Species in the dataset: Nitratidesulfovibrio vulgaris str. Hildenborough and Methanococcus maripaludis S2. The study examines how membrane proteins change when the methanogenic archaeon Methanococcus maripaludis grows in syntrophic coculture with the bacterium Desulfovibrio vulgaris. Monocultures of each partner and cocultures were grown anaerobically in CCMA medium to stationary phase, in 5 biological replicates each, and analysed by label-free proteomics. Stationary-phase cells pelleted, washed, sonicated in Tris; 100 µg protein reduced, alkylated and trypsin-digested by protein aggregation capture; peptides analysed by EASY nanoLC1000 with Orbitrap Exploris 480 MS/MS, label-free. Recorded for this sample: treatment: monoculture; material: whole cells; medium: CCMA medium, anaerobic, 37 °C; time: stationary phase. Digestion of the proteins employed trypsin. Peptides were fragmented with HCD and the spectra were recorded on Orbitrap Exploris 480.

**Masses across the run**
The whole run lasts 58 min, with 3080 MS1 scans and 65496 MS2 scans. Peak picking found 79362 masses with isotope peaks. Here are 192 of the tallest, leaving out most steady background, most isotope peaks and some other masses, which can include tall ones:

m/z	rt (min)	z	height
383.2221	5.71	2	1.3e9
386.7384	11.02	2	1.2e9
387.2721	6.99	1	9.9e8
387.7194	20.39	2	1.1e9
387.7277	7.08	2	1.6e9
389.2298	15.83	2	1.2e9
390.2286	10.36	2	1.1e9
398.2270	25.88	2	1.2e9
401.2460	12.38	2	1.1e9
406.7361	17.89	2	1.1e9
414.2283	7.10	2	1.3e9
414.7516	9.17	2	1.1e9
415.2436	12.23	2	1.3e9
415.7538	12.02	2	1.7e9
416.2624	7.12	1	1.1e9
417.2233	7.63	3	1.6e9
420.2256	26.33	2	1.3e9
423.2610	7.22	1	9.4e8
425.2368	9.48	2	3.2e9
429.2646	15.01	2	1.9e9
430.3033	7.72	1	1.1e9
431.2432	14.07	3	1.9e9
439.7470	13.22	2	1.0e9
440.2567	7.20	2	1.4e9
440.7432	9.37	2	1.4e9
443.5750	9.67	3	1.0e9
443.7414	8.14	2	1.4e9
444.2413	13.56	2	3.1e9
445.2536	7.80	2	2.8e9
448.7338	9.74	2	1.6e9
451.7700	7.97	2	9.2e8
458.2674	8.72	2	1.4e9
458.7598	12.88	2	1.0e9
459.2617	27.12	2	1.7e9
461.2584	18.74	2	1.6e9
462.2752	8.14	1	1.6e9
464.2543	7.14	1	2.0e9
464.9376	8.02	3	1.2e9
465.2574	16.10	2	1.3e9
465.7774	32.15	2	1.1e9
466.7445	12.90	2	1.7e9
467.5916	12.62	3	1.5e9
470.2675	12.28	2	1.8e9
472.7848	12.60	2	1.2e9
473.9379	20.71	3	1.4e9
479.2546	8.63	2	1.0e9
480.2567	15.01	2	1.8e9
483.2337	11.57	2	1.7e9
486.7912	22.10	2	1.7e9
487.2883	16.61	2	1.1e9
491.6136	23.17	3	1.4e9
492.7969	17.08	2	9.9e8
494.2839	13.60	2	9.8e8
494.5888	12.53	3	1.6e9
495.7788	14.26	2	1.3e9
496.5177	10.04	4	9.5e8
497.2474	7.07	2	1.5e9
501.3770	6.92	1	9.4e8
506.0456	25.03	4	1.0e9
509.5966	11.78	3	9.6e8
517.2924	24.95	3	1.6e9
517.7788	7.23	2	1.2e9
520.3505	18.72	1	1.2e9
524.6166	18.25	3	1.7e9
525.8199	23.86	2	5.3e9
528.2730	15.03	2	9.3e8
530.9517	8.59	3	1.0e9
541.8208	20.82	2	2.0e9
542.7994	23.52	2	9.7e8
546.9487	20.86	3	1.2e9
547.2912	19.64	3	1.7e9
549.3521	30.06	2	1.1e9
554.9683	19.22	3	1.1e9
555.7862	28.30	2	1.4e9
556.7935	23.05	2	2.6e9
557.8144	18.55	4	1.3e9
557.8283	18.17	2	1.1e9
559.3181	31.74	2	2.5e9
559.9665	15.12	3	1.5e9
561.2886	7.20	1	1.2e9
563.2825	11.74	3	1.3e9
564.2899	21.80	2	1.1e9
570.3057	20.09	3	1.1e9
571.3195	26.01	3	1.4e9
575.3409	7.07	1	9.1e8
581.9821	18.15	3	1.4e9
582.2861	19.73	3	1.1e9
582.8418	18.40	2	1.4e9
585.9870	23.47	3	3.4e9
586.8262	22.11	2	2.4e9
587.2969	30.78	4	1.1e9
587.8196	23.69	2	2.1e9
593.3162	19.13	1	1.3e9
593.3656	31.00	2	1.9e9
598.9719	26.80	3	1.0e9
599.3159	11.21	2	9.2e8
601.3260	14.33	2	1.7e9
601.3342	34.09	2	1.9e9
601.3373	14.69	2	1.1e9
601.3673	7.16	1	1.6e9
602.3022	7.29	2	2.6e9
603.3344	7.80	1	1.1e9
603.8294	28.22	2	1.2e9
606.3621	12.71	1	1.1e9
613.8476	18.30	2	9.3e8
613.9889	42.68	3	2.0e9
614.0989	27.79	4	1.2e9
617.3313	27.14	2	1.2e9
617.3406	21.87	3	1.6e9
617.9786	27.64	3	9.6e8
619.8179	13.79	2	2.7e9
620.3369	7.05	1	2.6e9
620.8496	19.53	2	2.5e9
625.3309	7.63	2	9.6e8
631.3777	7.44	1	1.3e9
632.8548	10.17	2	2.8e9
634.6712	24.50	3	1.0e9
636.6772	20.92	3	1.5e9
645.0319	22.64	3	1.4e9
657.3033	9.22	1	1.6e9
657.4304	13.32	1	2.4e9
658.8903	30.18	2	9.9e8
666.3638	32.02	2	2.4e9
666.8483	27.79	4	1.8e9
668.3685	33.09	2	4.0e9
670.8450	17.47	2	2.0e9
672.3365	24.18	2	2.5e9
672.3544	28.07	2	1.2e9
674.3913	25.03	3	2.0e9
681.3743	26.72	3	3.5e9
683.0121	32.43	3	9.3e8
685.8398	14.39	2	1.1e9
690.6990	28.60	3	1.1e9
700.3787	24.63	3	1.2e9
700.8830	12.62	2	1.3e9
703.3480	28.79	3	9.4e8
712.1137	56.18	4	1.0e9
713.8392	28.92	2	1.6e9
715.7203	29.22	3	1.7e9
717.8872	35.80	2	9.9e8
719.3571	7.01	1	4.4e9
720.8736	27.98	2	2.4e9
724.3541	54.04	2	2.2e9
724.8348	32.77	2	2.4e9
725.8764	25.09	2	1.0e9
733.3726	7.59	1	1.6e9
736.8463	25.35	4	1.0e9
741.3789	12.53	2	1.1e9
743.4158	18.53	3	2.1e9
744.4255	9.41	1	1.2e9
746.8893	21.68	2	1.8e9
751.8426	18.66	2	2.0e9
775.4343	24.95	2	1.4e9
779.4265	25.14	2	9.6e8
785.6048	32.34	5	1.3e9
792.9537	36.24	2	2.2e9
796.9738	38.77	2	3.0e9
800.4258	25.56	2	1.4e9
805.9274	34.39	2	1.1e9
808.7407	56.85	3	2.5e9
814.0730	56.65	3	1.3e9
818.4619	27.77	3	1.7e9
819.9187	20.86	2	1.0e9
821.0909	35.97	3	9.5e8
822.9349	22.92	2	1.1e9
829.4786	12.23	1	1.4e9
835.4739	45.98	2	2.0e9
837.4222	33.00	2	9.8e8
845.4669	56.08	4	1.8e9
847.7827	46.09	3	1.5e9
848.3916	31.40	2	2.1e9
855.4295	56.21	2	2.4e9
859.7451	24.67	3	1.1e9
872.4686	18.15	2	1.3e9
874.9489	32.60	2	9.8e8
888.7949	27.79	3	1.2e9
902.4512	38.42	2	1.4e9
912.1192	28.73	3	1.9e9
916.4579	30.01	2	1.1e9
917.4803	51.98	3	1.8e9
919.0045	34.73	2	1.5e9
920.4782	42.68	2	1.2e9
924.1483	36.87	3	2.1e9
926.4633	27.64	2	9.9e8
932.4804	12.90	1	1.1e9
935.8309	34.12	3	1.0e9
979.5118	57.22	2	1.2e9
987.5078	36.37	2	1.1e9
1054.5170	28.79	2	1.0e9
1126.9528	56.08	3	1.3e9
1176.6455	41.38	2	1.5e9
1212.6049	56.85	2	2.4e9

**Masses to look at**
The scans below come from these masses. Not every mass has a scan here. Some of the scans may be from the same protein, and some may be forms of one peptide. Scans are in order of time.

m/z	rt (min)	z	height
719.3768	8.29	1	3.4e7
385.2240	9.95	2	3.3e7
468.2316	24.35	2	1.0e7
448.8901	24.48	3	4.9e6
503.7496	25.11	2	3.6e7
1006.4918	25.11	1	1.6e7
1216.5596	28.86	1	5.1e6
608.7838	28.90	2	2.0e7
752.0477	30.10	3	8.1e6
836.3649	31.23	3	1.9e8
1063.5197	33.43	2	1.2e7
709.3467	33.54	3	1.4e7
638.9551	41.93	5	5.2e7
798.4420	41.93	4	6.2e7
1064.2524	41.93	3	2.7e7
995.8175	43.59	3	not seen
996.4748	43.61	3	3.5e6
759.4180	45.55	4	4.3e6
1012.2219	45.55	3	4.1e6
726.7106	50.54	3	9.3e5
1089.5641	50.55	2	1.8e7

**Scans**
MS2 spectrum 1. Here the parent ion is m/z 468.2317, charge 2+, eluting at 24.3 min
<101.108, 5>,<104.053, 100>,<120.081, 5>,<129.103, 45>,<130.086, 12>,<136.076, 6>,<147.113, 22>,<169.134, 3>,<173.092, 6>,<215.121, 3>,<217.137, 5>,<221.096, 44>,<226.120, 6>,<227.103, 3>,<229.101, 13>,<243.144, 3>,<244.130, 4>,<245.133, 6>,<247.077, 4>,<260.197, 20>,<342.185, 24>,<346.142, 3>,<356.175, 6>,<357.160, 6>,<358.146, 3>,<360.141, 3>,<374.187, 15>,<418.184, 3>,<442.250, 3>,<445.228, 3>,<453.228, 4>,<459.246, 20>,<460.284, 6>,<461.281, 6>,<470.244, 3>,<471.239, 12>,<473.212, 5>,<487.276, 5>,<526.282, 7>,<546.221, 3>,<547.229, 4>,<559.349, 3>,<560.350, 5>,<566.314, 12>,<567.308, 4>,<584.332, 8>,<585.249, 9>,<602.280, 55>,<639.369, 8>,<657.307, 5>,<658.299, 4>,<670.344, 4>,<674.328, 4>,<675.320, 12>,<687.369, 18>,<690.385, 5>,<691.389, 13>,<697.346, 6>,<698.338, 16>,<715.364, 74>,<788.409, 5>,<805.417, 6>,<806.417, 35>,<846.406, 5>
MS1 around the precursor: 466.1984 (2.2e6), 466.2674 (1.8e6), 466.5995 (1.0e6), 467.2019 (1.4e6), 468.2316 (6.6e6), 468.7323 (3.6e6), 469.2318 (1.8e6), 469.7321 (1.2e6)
Proposed sequence: KNMPMIMA
Confidence: secure
Lower-ranked matches: none
What each peak is:
- imm M, 104.053
- b6, 715.364
- b5, 602.280
- y2, 221.096
- internal PMI, 342.185
- a6, 687.369
- b6-NH3, 698.338
- b3, 374.187
- internal MP, 229.101
- b4, 471.239
- b5-NH3, 585.249
- b3-H2O, 356.175
- b3-NH3, 357.160
- b2-NH3, 226.120
- internal MI, 245.133
- b7, 846.406
- internal MI-CO, 217.137
- a1, 101.108
- b4-H2O, 453.228
- internal MPM, 360.141
- b2, 243.144

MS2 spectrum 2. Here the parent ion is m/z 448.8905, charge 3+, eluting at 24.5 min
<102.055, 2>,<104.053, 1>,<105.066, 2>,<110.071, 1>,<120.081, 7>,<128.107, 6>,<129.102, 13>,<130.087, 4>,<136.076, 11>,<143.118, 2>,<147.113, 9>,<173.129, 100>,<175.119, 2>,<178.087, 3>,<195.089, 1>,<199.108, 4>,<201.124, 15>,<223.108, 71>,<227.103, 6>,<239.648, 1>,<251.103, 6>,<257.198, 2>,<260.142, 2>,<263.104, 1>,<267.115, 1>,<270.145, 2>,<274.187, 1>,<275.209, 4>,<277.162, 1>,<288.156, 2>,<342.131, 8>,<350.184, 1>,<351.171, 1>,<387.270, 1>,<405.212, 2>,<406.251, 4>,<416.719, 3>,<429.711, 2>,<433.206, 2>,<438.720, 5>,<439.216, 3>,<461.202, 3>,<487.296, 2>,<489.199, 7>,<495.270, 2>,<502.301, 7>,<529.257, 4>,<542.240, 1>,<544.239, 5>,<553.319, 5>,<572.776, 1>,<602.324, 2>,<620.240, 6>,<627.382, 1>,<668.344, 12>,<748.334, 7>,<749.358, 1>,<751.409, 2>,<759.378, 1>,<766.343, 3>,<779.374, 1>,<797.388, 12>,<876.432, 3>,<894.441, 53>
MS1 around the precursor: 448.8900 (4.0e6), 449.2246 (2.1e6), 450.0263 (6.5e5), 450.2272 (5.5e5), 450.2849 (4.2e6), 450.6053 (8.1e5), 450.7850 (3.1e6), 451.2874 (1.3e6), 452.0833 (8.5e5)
Proposed sequence: SISYPEDFMKK
Confidence: secure
Lower-ranked matches: none
What each peak is:
- a2, 173.129
- internal SY-CO, 223.108
- y7, 894.441
- b2, 201.124
- y1-H2O, 129.102
- y5, 668.344
- y6, 797.388
- imm Y, 136.076
- y1, 147.113
- internal PED, 342.131
- internal PEDF, 489.199
- imm F, 120.081
- internal PEDFMK, 748.334
- internal PE, 227.103
- internal SY, 251.103
- internal PEDFM, 620.240
- y7-H2O^2, 438.720
- y4, 553.319
- y3, 406.251
- y8^2, 529.257
- internal PE-CO, 199.108
- y2, 275.209
- y1-NH3, 130.087
- y7-H2O, 876.432
- y7-NH3^2, 439.216
- b3-H2O, 270.145
- internal MK, 260.142
- imm E, 102.055
- b3, 288.156
- b4-H2O, 433.206
- y2-H2O, 257.198
- y6-H2O, 779.374
- imm M, 104.053
- y9^2, 572.776
- internal DF, 263.104
- y4^2, 277.162

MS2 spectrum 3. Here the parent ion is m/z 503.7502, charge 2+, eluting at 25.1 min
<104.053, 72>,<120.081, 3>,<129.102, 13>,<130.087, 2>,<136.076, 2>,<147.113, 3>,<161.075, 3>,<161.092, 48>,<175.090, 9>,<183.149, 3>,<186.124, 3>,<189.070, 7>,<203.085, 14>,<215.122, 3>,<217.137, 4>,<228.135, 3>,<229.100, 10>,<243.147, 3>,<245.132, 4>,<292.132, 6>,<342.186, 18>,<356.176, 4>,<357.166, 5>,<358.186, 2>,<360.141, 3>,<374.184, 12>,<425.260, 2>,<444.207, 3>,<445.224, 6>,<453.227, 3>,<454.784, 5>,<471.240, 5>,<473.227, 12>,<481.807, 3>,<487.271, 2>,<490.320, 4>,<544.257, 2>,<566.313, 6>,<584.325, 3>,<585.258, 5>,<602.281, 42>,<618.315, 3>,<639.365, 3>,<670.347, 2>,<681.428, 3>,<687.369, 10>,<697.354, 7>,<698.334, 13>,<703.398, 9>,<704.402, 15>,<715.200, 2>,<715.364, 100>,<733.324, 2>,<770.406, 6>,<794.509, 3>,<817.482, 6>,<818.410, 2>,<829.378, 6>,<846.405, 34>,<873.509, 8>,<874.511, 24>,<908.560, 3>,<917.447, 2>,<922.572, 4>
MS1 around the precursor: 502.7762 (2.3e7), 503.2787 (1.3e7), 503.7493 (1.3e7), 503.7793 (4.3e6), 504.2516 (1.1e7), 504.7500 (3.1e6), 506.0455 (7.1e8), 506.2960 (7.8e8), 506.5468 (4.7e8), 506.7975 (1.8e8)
Against scan 1, the neutral mass is about 71.04 Da heavier. Recurring here: scan 1's b2, b3, b4, b5, b6 and b7. Shifted by that mass: scan 1's y2 to 292.132 (y3 here).
Proposed sequence: KNMPMIMAA
Confidence: secure
Lower-ranked matches: none
What each peak is:
- b6, 715.364
- imm M, 104.053
- y2, 161.092
- b5, 602.281
- b7, 846.405
- internal PMI, 342.186
- internal MA, 203.085
- b6-NH3, 698.334
- internal MPMI, 473.227
- b3, 374.184
- internal MP, 229.100
- a6, 687.369
- internal MA-CO, 175.090
- b6-H2O, 697.354
- y3, 292.132
- b7-NH3, 829.378
- b4, 471.240
- b5-NH3, 585.258
- b3-H2O, 356.176
- internal MI-CO, 217.137
- internal MI, 245.132
- internal MPM, 360.141
- b2, 243.147
- b4-H2O, 453.227
- b8, 917.447
- a7, 818.410
- b6^2, 358.186

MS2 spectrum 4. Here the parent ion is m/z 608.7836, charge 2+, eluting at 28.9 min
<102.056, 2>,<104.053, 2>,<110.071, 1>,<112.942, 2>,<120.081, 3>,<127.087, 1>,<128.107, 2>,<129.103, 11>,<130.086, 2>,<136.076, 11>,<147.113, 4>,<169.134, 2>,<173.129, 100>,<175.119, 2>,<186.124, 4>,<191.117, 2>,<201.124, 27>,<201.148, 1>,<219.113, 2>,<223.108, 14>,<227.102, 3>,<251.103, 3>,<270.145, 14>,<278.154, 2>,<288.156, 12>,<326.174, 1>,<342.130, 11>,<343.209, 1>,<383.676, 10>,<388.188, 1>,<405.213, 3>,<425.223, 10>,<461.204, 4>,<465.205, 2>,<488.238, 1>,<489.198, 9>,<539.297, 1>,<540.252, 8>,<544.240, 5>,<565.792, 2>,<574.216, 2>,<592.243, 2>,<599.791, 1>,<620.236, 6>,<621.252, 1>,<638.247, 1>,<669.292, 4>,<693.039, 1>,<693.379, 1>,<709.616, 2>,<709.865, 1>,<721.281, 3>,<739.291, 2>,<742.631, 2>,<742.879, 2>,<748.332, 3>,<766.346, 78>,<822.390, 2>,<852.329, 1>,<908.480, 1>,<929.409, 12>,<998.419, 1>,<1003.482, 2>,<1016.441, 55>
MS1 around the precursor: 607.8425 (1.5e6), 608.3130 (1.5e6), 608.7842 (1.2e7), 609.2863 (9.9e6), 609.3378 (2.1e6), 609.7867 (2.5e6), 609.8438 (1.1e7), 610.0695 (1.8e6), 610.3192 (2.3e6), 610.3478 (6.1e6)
Relative to scan 2, the neutral mass is about 128.10 Da lighter. Recurring here: that scan's b2, b3 and y1. Shifted by that mass: scan 2's y3 to 278.154 (y2 here), y4 to 425.223 (y3 here), y5 to 540.252 (y4 here), y6 to 669.292 (y5 here), y7 to 766.346 (y6 here).
Proposed sequence: SISYPEDFMK
Confidence: secure
Lower-ranked matches: none
What each peak is:
- a2, 173.129
- y6, 766.346
- y8, 1016.441
- b2, 201.124
- b3-H2O, 270.145
- internal SY-CO, 223.108
- y7, 929.409
- b3, 288.156
- internal PED, 342.130
- y1-H2O, 129.103
- imm Y, 136.076
- y3, 425.223
- y6^2, 383.676
- internal PEDF, 489.198
- y4, 540.252
- internal PEDFM, 620.236
- y1, 147.113
- y5, 669.292
- imm F, 120.081
- y6-H2O, 748.332
- internal PE, 227.102
- internal SY, 251.103
- y2, 278.154
- imm E, 102.056
- y1-NH3, 130.086
- y7^2, 465.205
- imm M, 104.053

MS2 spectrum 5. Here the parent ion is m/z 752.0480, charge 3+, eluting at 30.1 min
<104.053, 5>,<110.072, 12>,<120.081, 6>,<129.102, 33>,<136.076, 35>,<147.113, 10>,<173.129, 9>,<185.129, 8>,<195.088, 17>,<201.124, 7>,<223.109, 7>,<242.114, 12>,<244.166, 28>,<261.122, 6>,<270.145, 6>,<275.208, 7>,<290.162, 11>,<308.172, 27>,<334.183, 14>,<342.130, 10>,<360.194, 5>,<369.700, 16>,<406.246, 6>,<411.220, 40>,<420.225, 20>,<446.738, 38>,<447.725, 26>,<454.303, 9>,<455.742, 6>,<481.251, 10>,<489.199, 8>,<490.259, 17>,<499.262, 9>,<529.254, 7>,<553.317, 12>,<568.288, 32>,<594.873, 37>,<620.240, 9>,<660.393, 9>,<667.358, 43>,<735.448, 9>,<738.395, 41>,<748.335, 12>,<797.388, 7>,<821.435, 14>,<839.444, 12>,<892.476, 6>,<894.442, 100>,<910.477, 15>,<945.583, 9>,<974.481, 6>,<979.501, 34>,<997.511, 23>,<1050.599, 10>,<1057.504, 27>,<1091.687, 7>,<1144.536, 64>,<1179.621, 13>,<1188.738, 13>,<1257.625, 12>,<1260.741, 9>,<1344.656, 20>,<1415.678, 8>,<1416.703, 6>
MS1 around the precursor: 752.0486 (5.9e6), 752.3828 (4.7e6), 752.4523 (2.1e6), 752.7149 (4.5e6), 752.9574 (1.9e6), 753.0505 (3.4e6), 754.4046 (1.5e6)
Compared with scan 2, the neutral mass is about 909.47 Da heavier. Shared peaks include that scan's y1, y2, y3, y4, y6, y7 and y8^2.
Proposed sequence: HGIPYVATASISYPEDFMKK
Confidence: secure
Lower-ranked matches: none
What each peak is:
- y7, 894.442
- y9, 1144.536
- b6, 667.358
- b7, 738.395
- b8-H2O^2, 411.220
- b9-H2O^2, 446.738
- imm Y, 136.076
- b10-H2O, 979.501
- y1-H2O, 129.102
- b5, 568.288
- y8, 1057.504
- b3, 308.172
- y7^2, 447.725
- b10, 997.511
- b8^2, 420.225
- y11, 1344.656
- b2, 195.088
- b10-H2O^2, 490.259
- b7^2, 369.700
- b9, 910.477
- b8-H2O, 821.435
- b6^2, 334.183
- b12-H2O, 1179.621
- b8, 839.444
- imm H, 110.072
- internal PEDFMK, 748.335
- y4, 553.317
- y10, 1257.625
- b3-H2O, 290.162
- internal PED, 342.130
- y1, 147.113
- internal SI-CO, 173.129
- internal PEDFM, 620.240
- b10^2, 499.262
- internal PEDF, 489.199
- y12, 1415.678
- internal SI, 201.124
- y6, 797.388
- y8^2, 529.254
- y2, 275.208
- imm F, 120.081
- internal PY, 261.122
- y3, 406.246
- b9^2, 455.742
- b9-H2O, 892.476
- imm M, 104.053
- internal PYV, 360.194

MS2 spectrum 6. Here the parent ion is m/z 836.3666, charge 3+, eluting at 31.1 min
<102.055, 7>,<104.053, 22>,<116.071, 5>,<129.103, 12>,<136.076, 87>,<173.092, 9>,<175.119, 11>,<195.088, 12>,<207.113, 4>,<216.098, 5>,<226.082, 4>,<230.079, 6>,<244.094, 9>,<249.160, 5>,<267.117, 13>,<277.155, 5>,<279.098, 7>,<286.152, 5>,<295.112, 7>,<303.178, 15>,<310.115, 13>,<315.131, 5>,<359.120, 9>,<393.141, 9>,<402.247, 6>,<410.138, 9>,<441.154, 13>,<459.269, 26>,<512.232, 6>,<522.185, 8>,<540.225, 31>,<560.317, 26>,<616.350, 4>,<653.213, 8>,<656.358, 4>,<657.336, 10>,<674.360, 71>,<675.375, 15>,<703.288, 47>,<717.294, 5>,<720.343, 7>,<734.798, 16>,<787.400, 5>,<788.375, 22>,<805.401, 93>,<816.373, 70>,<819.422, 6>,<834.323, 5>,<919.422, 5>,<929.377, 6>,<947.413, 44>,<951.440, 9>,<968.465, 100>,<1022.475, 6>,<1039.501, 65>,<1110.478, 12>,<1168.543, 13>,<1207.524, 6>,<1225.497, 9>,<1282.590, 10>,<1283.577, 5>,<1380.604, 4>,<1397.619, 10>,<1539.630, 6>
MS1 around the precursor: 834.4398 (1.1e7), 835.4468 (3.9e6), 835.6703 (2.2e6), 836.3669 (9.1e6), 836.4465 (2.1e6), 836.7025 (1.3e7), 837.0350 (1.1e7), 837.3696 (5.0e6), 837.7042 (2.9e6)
Proposed sequence: GHDMVYIMYDNEAYMNTGVQR
Confidence: secure
Lower-ranked matches: none
What each peak is:
- y8, 968.465
- y7, 805.401
- imm Y, 136.076
- y6, 674.360
- b7, 816.373
- y9, 1039.501
- b6, 703.288
- b8, 947.413
- b5, 540.225
- y4, 459.269
- y5, 560.317
- imm M, 104.053
- y7-NH3, 788.375
- b12^2, 734.798
- y2, 303.178
- b3, 310.115
- b4, 441.154
- y10, 1168.543
- internal MY-CO, 267.117
- b2, 195.088
- b9, 1110.478
- y1, 175.119
- y12, 1397.619
- y6-NH3, 657.336
- y11, 1282.590
- b10, 1225.497
- internal MYD, 410.138
- y8-NH3, 951.440
- internal YDN, 393.141
- internal NE, 244.094
- internal DNE, 359.120
- internal YDNE, 522.185
- internal MY, 295.112
- internal YD, 279.098
- imm E, 102.055
- a5, 512.232
- internal DN, 230.079
- b13, 1539.630
- y9-NH3, 1022.475
- y3, 402.247
- internal YI-CO, 249.160
- y2-NH3, 286.152
- internal NEA, 315.131
- internal NT, 216.098
- internal YI, 277.155
- a8, 919.422
- internal NE-H2O, 226.082

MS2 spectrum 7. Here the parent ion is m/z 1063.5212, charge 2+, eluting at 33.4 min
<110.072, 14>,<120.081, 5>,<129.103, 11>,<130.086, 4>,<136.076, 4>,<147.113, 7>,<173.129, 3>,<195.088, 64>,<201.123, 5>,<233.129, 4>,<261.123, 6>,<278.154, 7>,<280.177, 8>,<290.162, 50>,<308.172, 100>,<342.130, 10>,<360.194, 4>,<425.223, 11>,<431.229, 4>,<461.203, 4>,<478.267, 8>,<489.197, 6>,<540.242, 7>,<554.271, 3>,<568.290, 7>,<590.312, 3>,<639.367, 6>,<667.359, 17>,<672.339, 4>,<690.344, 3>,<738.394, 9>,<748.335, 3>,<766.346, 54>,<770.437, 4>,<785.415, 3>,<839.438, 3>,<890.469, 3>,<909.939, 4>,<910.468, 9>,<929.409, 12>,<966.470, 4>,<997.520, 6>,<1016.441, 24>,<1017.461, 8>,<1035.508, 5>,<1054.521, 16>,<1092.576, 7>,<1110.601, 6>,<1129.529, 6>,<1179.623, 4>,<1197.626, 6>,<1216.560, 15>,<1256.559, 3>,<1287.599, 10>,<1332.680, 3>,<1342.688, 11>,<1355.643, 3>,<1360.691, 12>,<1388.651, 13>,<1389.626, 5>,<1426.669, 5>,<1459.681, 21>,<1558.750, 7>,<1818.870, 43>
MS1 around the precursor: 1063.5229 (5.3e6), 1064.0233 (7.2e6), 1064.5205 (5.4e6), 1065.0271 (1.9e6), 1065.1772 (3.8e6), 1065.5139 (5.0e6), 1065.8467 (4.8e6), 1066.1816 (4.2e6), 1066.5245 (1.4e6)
Against scan 5, the neutral mass is about 128.09 Da lighter. Recurring here: scan 5's b2, b3, b5, b6, b7, b8, b10 and y1. Moved by the same mass: scan 5's y3 to 278.154 (y2 here), y4 to 425.223 (y3 here), y7 to 766.346 (y6 here), y8 to 929.409 (y7 here), y9 to 1016.441 (y8 here).
Proposed sequence: HGIPYVATASISYPEDFMK
Confidence: secure
Lower-ranked matches: none
What each peak is:
- b3, 308.172
- b2, 195.088
- y6, 766.346
- b3-H2O, 290.162
- y16, 1818.870
- y8, 1016.441
- y13, 1459.681
- b6, 667.359
- precursor-H2O^2, 1054.521
- y10, 1216.560
- imm H, 110.072
- y12, 1388.651
- b13, 1360.691
- y7, 929.409
- y1-H2O, 129.103
- b13-H2O, 1342.688
- y3, 425.223
- internal PED, 342.130
- y11, 1287.599
- b7, 738.394
- a3, 280.177
- b5, 568.290
- y14, 1558.750
- y1, 147.113
- b11-H2O, 1092.576
- y2, 278.154
- b10, 997.520
- internal PY, 261.123
- y9, 1129.529
- b12, 1197.626
- b11, 1110.601
- internal PEDF, 489.197
- a6, 639.367
- internal SI, 201.123
- imm F, 120.081
- y16^2, 909.939
- internal PYV, 360.194
- imm Y, 136.076
- internal PY-CO, 233.129
- internal GIPY, 431.229
- b12-H2O, 1179.623
- y17^2, 966.470
- y1-NH3, 130.086
- y6-H2O, 748.335
- internal SI-CO, 173.129
- b8, 839.438
- b12-H2O^2, 590.312

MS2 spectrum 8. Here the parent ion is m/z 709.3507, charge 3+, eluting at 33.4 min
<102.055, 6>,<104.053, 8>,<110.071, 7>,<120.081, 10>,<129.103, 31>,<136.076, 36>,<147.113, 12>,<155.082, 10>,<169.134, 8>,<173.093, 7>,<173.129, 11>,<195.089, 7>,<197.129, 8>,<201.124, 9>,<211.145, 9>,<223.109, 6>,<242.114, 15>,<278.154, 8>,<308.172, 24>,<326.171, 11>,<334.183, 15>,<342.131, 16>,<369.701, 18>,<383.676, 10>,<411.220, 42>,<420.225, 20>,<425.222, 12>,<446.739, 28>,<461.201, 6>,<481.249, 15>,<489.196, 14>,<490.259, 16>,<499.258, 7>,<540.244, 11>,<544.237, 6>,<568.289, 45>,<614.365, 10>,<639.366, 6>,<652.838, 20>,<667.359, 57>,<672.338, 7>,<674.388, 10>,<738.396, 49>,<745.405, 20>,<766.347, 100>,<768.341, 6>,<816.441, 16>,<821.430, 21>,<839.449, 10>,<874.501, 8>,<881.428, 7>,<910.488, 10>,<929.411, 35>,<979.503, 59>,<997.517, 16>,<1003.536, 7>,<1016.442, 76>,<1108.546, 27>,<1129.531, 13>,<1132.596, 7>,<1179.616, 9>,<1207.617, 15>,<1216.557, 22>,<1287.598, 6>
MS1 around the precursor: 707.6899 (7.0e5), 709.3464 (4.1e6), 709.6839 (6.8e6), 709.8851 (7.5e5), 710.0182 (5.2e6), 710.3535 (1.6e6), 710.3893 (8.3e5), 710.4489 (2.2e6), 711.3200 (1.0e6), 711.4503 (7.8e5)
Same neutral mass as scan 7, at another charge and at about the same time. The peaks in common include scan 7's y2, y3, y6, y7, y8, y9, y10 and y11.
Proposed sequence: HGIPYVATASISYPEDFMK
Confidence: secure
Lower-ranked matches: none
What each peak is:
- y6, 766.347
- y8, 1016.442
- b10-H2O, 979.503
- b6, 667.359
- b7, 738.396
- b5, 568.289
- b8-H2O^2, 411.220
- imm Y, 136.076
- y7, 929.411
- y1-H2O, 129.103
- b9-H2O^2, 446.739
- b3, 308.172
- y10, 1216.557
- b8-H2O, 821.430
- b8^2, 420.225
- b7^2, 369.701
- internal PED, 342.131
- b10, 997.517
- b10-H2O^2, 490.259
- b6^2, 334.183
- internal PEDF, 489.196
- y9, 1129.531
- y3, 425.222
- y1, 147.113
- internal SI-CO, 173.129
- b8, 839.449
- b9, 910.488
- y6^2, 383.676
- internal AT-H2O, 155.082
- imm F, 120.081
- internal SI, 201.124
- internal IP, 211.145
- b12-H2O, 1179.616
- imm M, 104.053
- y2, 278.154
- b2, 195.089
- b10^2, 499.258
- internal AT, 173.093
- imm H, 110.071
- y11, 1287.598
- a6, 639.366
- imm E, 102.055

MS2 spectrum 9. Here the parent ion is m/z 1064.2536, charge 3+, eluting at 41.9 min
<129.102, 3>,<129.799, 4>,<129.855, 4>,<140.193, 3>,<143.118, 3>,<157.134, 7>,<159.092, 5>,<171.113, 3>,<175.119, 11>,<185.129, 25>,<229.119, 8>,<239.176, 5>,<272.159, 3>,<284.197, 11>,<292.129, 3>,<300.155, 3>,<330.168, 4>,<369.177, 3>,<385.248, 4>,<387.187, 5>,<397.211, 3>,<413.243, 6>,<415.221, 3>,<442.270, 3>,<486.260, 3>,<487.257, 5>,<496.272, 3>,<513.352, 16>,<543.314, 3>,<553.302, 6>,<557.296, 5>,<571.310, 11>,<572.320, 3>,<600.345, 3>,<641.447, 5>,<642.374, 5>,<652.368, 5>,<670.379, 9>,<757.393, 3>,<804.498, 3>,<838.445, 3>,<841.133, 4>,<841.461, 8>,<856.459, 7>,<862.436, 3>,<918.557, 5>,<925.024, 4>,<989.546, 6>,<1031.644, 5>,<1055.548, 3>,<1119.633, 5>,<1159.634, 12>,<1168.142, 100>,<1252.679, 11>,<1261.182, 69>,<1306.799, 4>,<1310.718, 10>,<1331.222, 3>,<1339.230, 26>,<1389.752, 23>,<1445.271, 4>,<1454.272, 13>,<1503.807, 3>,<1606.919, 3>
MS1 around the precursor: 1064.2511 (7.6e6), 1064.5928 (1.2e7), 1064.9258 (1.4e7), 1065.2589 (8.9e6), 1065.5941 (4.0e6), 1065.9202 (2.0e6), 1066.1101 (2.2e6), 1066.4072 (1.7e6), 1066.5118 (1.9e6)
Proposed sequence: LAVETGVWPLFEIENGEFKLNYKPLKR
Confidence: secure
Lower-ranked matches: none
What each peak is:
- y19^2, 1168.142
- y20^2, 1261.182
- y22^2, 1339.230
- b2, 185.129
- y23^2, 1389.752
- y4, 513.352
- y24^2, 1454.272
- y19-NH3^2, 1159.634
- b6, 571.310
- y20-NH3^2, 1252.679
- y1, 175.119
- b3, 284.197
- y21^2, 1310.718
- b7, 670.379
- internal VE, 229.119
- b8, 856.459
- a2, 157.134
- b4, 413.243
- b6-H2O, 553.302
- y16^2, 989.546
- y7, 918.557
- y18^2, 1119.633
- internal VETG, 387.187
- imm W, 159.092
- internal PLFE, 487.257
- y8, 1031.644
- b7-H2O, 652.368
- y5, 641.447
- y15^2, 925.024
- a4, 385.248
- y24-H2O^2, 1445.271
- internal VET, 330.168
- y10, 1306.799
- b8-H2O, 838.445
- internal AV-CO, 143.118
- internal AVE, 300.155
- internal PLFEI, 600.345
- y25^2, 1503.807
- y13, 1606.919
- internal AV, 171.113
- b5-H2O, 496.272
- a6, 543.314

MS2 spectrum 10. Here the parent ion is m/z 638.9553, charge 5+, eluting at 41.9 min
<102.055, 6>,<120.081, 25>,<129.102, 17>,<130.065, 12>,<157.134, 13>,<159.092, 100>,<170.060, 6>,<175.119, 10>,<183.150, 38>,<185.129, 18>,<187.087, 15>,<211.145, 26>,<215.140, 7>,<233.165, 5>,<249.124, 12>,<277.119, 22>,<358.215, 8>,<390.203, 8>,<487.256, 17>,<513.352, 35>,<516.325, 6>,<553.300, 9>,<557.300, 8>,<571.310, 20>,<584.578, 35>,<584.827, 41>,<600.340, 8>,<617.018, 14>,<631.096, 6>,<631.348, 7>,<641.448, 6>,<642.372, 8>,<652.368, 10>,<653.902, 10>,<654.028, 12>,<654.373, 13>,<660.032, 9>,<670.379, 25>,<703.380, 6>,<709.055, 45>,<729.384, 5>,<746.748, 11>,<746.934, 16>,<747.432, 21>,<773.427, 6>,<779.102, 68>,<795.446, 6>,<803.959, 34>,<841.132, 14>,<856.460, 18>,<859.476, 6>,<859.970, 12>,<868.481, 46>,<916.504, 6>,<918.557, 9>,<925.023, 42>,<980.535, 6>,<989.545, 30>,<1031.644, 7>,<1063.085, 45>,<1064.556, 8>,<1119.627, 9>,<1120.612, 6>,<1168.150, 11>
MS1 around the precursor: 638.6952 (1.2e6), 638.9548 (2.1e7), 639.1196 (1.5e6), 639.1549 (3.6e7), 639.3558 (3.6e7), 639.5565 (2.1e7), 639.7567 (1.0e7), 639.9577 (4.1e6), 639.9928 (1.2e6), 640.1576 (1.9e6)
Same neutral mass as scan 9, in a different charge state and at about the same time. Recurring here: scan 9's y4, y5, y7, y8, y15^2, y16^2, y18^2 and y19^2.
Proposed sequence: LAVETGVWPLFEIENGEFKLNYKPLKR
Confidence: secure
Lower-ranked matches: none
What each peak is:
- imm W, 159.092
- y19^3, 779.102
- y14^2, 868.481
- y17^2, 1063.085
- y17^3, 709.055
- y15^2, 925.023
- internal PL-CO, 183.150
- y4, 513.352
- y13^2, 803.959
- y16^2, 989.545
- internal PL, 211.145
- b7, 670.379
- imm F, 120.081
- internal FE, 277.119
- y12^2 M+1, 747.432
- b6, 571.310
- b2, 185.129
- b8, 856.460
- internal PLFE, 487.256
- y12^2, 746.934
- y15^3, 617.018
- y20^3, 841.132
- a2, 157.134
- internal FE-CO, 249.124
- y14-NH3^2, 859.970
- y19^2, 1168.150
- y18^3, 746.748
- b7-H2O, 652.368
- y1, 175.119
- y10^2, 653.902
- b6-H2O, 553.300
- y18^2, 1119.627
- y7, 918.557
- y16^3, 660.032
- internal PLFEI, 600.340
- internal PLF, 358.215
- internal LFE, 390.203
- y8, 1031.644
- y13-NH3^2, 795.446
- y14-H2O^2, 859.476
- y16-H2O^2, 980.535
- imm E, 102.055
- y5, 641.448
- y8^2, 516.325
- y15-NH3^2, 916.504
- internal PLFEIE, 729.384

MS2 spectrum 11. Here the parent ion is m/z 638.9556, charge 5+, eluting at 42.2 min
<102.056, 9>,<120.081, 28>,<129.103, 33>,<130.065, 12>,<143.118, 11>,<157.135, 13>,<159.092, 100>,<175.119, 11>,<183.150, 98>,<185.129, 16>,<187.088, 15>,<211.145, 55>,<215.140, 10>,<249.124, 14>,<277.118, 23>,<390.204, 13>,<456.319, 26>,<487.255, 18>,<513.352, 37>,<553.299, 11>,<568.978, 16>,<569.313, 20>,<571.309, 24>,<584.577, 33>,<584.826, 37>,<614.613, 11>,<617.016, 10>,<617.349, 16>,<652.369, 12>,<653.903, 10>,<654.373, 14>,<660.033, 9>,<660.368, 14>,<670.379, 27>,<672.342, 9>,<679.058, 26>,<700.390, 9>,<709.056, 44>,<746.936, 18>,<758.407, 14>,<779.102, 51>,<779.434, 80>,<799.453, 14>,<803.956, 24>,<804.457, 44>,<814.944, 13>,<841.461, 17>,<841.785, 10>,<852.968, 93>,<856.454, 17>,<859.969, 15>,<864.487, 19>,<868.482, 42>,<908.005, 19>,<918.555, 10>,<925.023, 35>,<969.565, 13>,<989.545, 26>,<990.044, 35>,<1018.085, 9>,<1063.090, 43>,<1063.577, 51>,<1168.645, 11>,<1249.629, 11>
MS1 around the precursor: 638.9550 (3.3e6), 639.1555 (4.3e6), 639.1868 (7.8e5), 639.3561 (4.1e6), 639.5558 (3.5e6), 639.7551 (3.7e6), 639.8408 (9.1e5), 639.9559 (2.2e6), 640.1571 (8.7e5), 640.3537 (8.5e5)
Same precursor as scan 10 and at about the same time. Shared peaks include scan 10's y14^2, y15^2, y15^3, y16^2, y16^3, y17^2, y17^3 and y19^3.
Proposed sequence: LAVETGVWPLFEIENGEFKLNYKPLKR
Confidence: secure
Lower-ranked matches: none
What each peak is:
- imm W, 159.092
- y19^3 M+1, 779.434
- y19^3, 779.102
- y13^2 M+1, 804.457
- y17^3, 709.056
- y17^2, 1063.090
- y14^2, 868.482
- y4, 513.352
- y15^2, 925.023
- y16^2 M+1, 990.044
- imm F, 120.081
- b7, 670.379
- y16^2, 989.545
- b6, 571.309
- y13^2, 803.956
- internal PLFE, 487.255
- y12^2, 746.936
- b8, 856.454
- y15^3 M+1, 617.349
- b2, 185.129
- y14-NH3^2, 859.969
- y16^3 M+1, 660.368
- a2, 157.135
- internal LFE, 390.204
- b7-H2O, 652.369
- b6-H2O, 553.299
- y1, 175.119
- y10^2, 653.903
- y7, 918.555
- y15^3, 617.016
- imm E, 102.056
- y16^3, 660.033

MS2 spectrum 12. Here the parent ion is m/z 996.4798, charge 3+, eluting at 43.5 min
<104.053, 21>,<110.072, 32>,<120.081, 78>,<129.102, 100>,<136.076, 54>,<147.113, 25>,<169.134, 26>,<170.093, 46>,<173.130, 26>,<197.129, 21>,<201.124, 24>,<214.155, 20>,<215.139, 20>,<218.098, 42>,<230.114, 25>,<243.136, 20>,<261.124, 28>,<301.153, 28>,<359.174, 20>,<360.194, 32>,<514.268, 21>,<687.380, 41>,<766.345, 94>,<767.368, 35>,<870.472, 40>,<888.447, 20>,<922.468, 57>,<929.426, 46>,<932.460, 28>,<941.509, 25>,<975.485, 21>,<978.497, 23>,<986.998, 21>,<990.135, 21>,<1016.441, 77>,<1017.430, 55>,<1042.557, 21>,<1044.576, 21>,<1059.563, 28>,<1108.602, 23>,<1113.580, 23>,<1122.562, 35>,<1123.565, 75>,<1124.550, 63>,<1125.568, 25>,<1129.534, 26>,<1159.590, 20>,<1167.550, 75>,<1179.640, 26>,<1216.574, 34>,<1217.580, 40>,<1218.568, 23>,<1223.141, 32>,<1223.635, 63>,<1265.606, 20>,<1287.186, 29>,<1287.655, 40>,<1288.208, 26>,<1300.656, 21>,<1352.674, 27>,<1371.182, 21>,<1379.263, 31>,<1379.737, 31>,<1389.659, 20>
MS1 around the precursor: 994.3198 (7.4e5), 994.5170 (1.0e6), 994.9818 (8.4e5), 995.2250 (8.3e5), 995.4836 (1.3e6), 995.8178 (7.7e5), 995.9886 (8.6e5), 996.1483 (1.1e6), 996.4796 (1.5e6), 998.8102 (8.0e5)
Proposed sequence: NMPMIMAAHGIPYVATASISYPEDFMK as its M+2 isotope
Confidence: probable
Lower-ranked matches: none
What each peak is:
- y1-H2O, 129.102
- y6, 766.345
- imm F, 120.081
- y8, 1016.441
- b11, 1167.550
- imm Y, 136.076
- a2, 218.098
- y10 M+1, 1217.580
- y10, 1216.574
- internal PYV, 360.194
- imm H, 110.072
- y2-NH3, 261.124
- y9, 1129.534
- y1, 147.113
- precursor-NH3^3, 990.135
- imm M, 104.053

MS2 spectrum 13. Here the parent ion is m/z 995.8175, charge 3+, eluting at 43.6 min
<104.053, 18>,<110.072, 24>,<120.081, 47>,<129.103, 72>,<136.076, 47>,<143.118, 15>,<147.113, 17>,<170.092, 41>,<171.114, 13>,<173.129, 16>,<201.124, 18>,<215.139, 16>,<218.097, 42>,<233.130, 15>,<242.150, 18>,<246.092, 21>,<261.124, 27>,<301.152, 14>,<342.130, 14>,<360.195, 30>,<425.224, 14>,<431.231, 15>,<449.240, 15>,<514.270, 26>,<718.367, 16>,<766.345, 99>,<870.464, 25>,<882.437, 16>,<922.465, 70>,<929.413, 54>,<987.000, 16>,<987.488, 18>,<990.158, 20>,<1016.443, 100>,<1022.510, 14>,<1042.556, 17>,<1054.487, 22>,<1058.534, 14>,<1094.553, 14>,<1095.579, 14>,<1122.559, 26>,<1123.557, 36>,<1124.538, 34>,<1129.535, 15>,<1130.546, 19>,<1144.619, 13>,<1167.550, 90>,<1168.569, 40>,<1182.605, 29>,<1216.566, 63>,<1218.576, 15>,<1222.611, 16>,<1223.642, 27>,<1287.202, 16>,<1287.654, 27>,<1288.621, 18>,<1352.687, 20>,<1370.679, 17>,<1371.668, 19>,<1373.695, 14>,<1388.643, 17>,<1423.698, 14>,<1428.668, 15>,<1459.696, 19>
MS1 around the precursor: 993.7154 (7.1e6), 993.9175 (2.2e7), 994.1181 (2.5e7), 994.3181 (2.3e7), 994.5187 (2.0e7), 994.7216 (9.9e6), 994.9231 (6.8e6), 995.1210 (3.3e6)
Against scan 8, the neutral mass is about 859.40 Da heavier. The peaks in common include scan 8's y1, y3, y6, y7, y8, y9 and y10. Moved by the same mass: scan 8's b2 to 1054.487 (b10 here), b3 to 1167.550 (b11 here).
Proposed sequence: NMPMIMAAHGIPYVATASISYPEDFMK
Confidence: probable
Lower-ranked matches: none
What each peak is:
- y8, 1016.443
- y6, 766.345
- b11, 1167.550
- y1-H2O, 129.103
- y10, 1216.566
- y7, 929.413
- imm F, 120.081
- imm Y, 136.076
- a2, 218.097
- internal PYV, 360.195
- y2-NH3, 261.124
- imm H, 110.072
- b10, 1054.487
- b2, 246.092
- y13, 1459.696
- y9 M+1, 1130.546
- imm M, 104.053
- internal SI, 201.124
- y25^2, 1370.679
- y1, 147.113
- y12, 1388.643
- internal SI-CO, 173.129
- y9, 1129.535
- internal GI-CO, 143.118
- internal GIPY, 431.231
- y3, 425.224
- internal PED, 342.130
- internal GI, 171.114

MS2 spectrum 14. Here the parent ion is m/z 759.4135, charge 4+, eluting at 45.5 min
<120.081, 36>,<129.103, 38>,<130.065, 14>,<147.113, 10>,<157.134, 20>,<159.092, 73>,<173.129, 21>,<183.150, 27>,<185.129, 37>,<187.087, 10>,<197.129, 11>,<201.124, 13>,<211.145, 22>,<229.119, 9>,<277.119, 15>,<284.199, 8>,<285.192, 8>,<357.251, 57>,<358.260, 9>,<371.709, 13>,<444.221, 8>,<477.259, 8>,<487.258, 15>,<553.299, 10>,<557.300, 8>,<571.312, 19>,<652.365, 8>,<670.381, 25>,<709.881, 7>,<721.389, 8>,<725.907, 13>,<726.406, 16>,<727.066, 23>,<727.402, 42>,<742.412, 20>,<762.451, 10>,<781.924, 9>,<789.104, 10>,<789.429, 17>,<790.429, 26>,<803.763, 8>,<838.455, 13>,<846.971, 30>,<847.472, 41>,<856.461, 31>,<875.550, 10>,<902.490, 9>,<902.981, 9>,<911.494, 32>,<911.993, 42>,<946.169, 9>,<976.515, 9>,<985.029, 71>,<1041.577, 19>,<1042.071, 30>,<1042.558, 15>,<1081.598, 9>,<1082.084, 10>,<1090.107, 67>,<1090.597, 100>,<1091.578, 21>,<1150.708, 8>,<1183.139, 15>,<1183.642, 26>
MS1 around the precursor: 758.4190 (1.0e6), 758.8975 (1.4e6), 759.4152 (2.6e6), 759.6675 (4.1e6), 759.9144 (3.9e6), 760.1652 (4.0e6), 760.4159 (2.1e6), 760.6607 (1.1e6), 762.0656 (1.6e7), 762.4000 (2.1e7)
Relative to scan 9, this peptide measures about 156.11 Da lighter. Recurring here: scan 9's b2, b3, b6, b7 and b8. Moved by the same mass, divided by the ion's charge: that scan's y7 to 762.451 (y6 here), y8 to 875.550 (y7 here), y10 to 1150.708 (y9 here), y15^2 to 846.971 (y14^2 here), y16^2 to 911.494 (y15^2 here).
Proposed sequence: LAVETGVWPLFEIENGEFKLNYKPLK
Confidence: secure
Lower-ranked matches: none
What each peak is:
- imm W, 159.092
- y16^2, 985.029
- y18^2, 1090.107
- y3, 357.251
- y15^2 M+1, 911.993
- y18^3 M+1, 727.402
- y14^2 M+1, 847.472
- y1-H2O, 129.103
- b2, 185.129
- imm F, 120.081
- y15^2, 911.494
- b8, 856.461
- y14^2, 846.971
- y17^2 M+1, 1042.071
- internal PL-CO, 183.150
- y13^2, 790.429
- y19^2 M+1, 1183.642
- b7, 670.381
- y18^3, 727.066
- internal PL, 211.145
- a2, 157.134
- b6, 571.312
- y17^2, 1041.577
- y12^2 M+1, 726.406
- internal PLFE, 487.258
- y19^2, 1183.139
- internal FE, 277.119
- y12^2, 725.907
- internal VE-CO, 201.124
- b8-H2O, 838.455
- y7, 875.550
- y19^3, 789.104
- y1, 147.113
- b6-H2O, 553.299
- y6, 762.451
- internal VE, 229.119
- y13-NH3^2, 781.924
- y15-NH3^2, 902.981
- y15-H2O^2, 902.490
- y16-NH3^2, 976.515
- y18-NH3^2, 1081.598
- b7-H2O, 652.365
- b3, 284.199
- y9, 1150.708

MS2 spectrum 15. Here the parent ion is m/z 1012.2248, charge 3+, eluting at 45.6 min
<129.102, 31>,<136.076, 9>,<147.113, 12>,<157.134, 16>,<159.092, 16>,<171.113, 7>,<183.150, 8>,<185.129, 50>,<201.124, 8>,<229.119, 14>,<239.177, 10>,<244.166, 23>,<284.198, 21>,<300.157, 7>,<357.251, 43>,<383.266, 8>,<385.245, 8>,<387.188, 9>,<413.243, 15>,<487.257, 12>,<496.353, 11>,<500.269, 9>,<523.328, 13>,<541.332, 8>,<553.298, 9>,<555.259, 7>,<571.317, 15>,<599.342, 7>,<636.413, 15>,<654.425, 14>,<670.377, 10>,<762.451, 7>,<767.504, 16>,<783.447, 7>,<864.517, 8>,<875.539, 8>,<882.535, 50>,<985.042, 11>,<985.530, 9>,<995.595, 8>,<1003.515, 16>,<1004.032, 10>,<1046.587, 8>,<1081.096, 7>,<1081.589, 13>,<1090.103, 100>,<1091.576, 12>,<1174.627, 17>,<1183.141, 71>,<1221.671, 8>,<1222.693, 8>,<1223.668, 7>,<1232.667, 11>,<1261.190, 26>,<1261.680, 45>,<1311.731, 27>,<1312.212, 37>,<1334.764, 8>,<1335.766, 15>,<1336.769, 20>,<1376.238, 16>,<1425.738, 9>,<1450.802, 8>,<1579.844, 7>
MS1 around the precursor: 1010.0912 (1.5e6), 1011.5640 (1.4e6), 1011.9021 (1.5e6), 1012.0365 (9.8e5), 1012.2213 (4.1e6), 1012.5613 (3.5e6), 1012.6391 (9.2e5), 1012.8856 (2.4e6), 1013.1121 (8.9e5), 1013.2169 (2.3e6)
Same neutral mass as scan 14, at another charge and at about the same time. Recurring here: scan 14's b7, y1, y3, y6, y7, y16^2, y18^2 and y19^2.
Proposed sequence: LAVETGVWPLFEIENGEFKLNYKPLK
Confidence: probable
Lower-ranked matches: none
What each peak is:
- y18^2, 1090.103
- y19^2, 1183.141
- b2, 185.129
- y3, 357.251
- y1-H2O, 129.102
- y21^2, 1261.190
- b3, 284.198
- y11, 1336.769
- y19-NH3^2, 1174.627
- a2, 157.134
- imm W, 159.092
- y23^2, 1376.238
- b4, 413.243
- b6, 571.317
- internal VE, 229.119
- y18-NH3^2, 1081.589
- internal PLFE, 487.257
- y1, 147.113
- y20^2, 1232.667
- y16^2, 985.042
- b7, 670.377
- b6-H2O, 553.298
- internal VETG, 387.188
- y24^2, 1425.738
- imm Y, 136.076
- a4, 385.245
- internal VE-CO, 201.124
- y12, 1450.802
- y7, 875.539
- y20-H2O^2, 1223.668
- internal AV, 171.113
- y18-H2O^2, 1081.096
- y6, 762.451
- y13, 1579.844
- internal AVE, 300.157

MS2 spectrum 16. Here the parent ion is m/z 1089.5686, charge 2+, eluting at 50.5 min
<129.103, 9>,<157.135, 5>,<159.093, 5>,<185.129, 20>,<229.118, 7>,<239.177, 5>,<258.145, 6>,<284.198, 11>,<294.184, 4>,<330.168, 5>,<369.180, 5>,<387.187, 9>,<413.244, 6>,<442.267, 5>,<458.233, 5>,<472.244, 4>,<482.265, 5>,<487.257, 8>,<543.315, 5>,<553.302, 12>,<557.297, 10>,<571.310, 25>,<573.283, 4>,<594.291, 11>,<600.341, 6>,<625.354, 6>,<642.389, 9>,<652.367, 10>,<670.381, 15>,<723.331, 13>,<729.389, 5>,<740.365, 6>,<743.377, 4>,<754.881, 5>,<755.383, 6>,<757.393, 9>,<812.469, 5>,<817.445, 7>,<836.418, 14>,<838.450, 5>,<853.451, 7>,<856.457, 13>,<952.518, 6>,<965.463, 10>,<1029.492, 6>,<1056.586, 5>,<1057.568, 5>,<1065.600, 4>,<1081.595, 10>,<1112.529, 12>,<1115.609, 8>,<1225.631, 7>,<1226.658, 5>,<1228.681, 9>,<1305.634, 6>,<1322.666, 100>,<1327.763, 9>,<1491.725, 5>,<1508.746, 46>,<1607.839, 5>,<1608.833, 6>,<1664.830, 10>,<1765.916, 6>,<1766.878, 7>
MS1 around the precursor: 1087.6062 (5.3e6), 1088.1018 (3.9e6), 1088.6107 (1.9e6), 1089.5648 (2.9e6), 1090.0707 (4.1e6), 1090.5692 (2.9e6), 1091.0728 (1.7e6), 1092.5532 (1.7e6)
Compared with scan 14, the neutral mass is about 856.50 Da lighter. Recurring here: that scan's b2, b3, b6, b7 and b8. Shifted by that mass, divided by the ion's charge: that scan's y19^2 to 754.881 (y12^2 here).
Proposed sequence: LAVETGVWPLFEIENGEFK
Confidence: secure
Lower-ranked matches: none
What each peak is:
- y11, 1322.666
- y12, 1508.746
- b6, 571.310
- b2, 185.129
- b7, 670.381
- y7, 836.418
- y6, 723.331
- b8, 856.457
- b6-H2O, 553.302
- y9, 1112.529
- b3, 284.198
- y5, 594.291
- y8, 965.463
- b7-H2O, 652.367
- y14, 1664.830
- internal VETG, 387.187
- y1-H2O, 129.103
- internal PLFE, 487.257
- internal VE, 229.118
- y10, 1225.631
- b4, 413.244
- y12^2 M+1, 755.383
- y11-NH3, 1305.634
- internal TGV, 258.145
- internal PLFEI, 600.341
- y13 M+1, 1608.833
- y12-NH3, 1491.725
- internal VET, 330.168
- internal PLFEIE, 729.389
- imm W, 159.093
- a6, 543.315
- b8-H2O, 838.450
- y13, 1607.839
- a2, 157.135
- y12^2, 754.881
- y2, 294.184

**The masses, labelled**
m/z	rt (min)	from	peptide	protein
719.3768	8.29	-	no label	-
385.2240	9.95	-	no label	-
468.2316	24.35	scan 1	KNMPMIMA	porB
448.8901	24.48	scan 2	SISYPEDFMKK	porB
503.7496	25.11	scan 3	KNMPMIMAA	porB
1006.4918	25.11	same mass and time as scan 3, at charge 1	KNMPMIMAA	porB
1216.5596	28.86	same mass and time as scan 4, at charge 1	SISYPEDFMK	porB
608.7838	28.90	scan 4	SISYPEDFMK	porB
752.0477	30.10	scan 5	HGIPYVATASISYPEDFMKK	porB
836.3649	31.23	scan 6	GHDMVYIMYDNEAYMNTGVQR	porB
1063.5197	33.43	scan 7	HGIPYVATASISYPEDFMK	porB
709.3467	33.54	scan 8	HGIPYVATASISYPEDFMK	porB
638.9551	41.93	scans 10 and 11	LAVETGVWPLFEIENGEFKLNYKPLKR	porB
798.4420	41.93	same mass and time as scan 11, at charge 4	LAVETGVWPLFEIENGEFKLNYKPLKR	porB
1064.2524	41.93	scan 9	LAVETGVWPLFEIENGEFKLNYKPLKR	porB
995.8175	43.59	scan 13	NMPMIMAAHGIPYVATASISYPEDFMK	porB
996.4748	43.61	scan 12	NMPMIMAAHGIPYVATASISYPEDFMK as its M+2 isotope	porB
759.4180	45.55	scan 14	LAVETGVWPLFEIENGEFKLNYKPLK	porB
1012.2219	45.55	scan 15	LAVETGVWPLFEIENGEFKLNYKPLK	porB
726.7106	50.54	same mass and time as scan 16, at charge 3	LAVETGVWPLFEIENGEFK	porB
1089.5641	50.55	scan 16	LAVETGVWPLFEIENGEFK	porB

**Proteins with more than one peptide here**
- Scans 1, 2, 3, 4, 5, 6, 7, 8, 9, 10, 11, 12, 13, 14, 15 and 16: 11 peptides of Pyruvate oxidoreductase (Synthase) subunit beta (porB, Q6LX48). These scans cover residues 124-144, 171-199 and 235-261 of its 298 residues.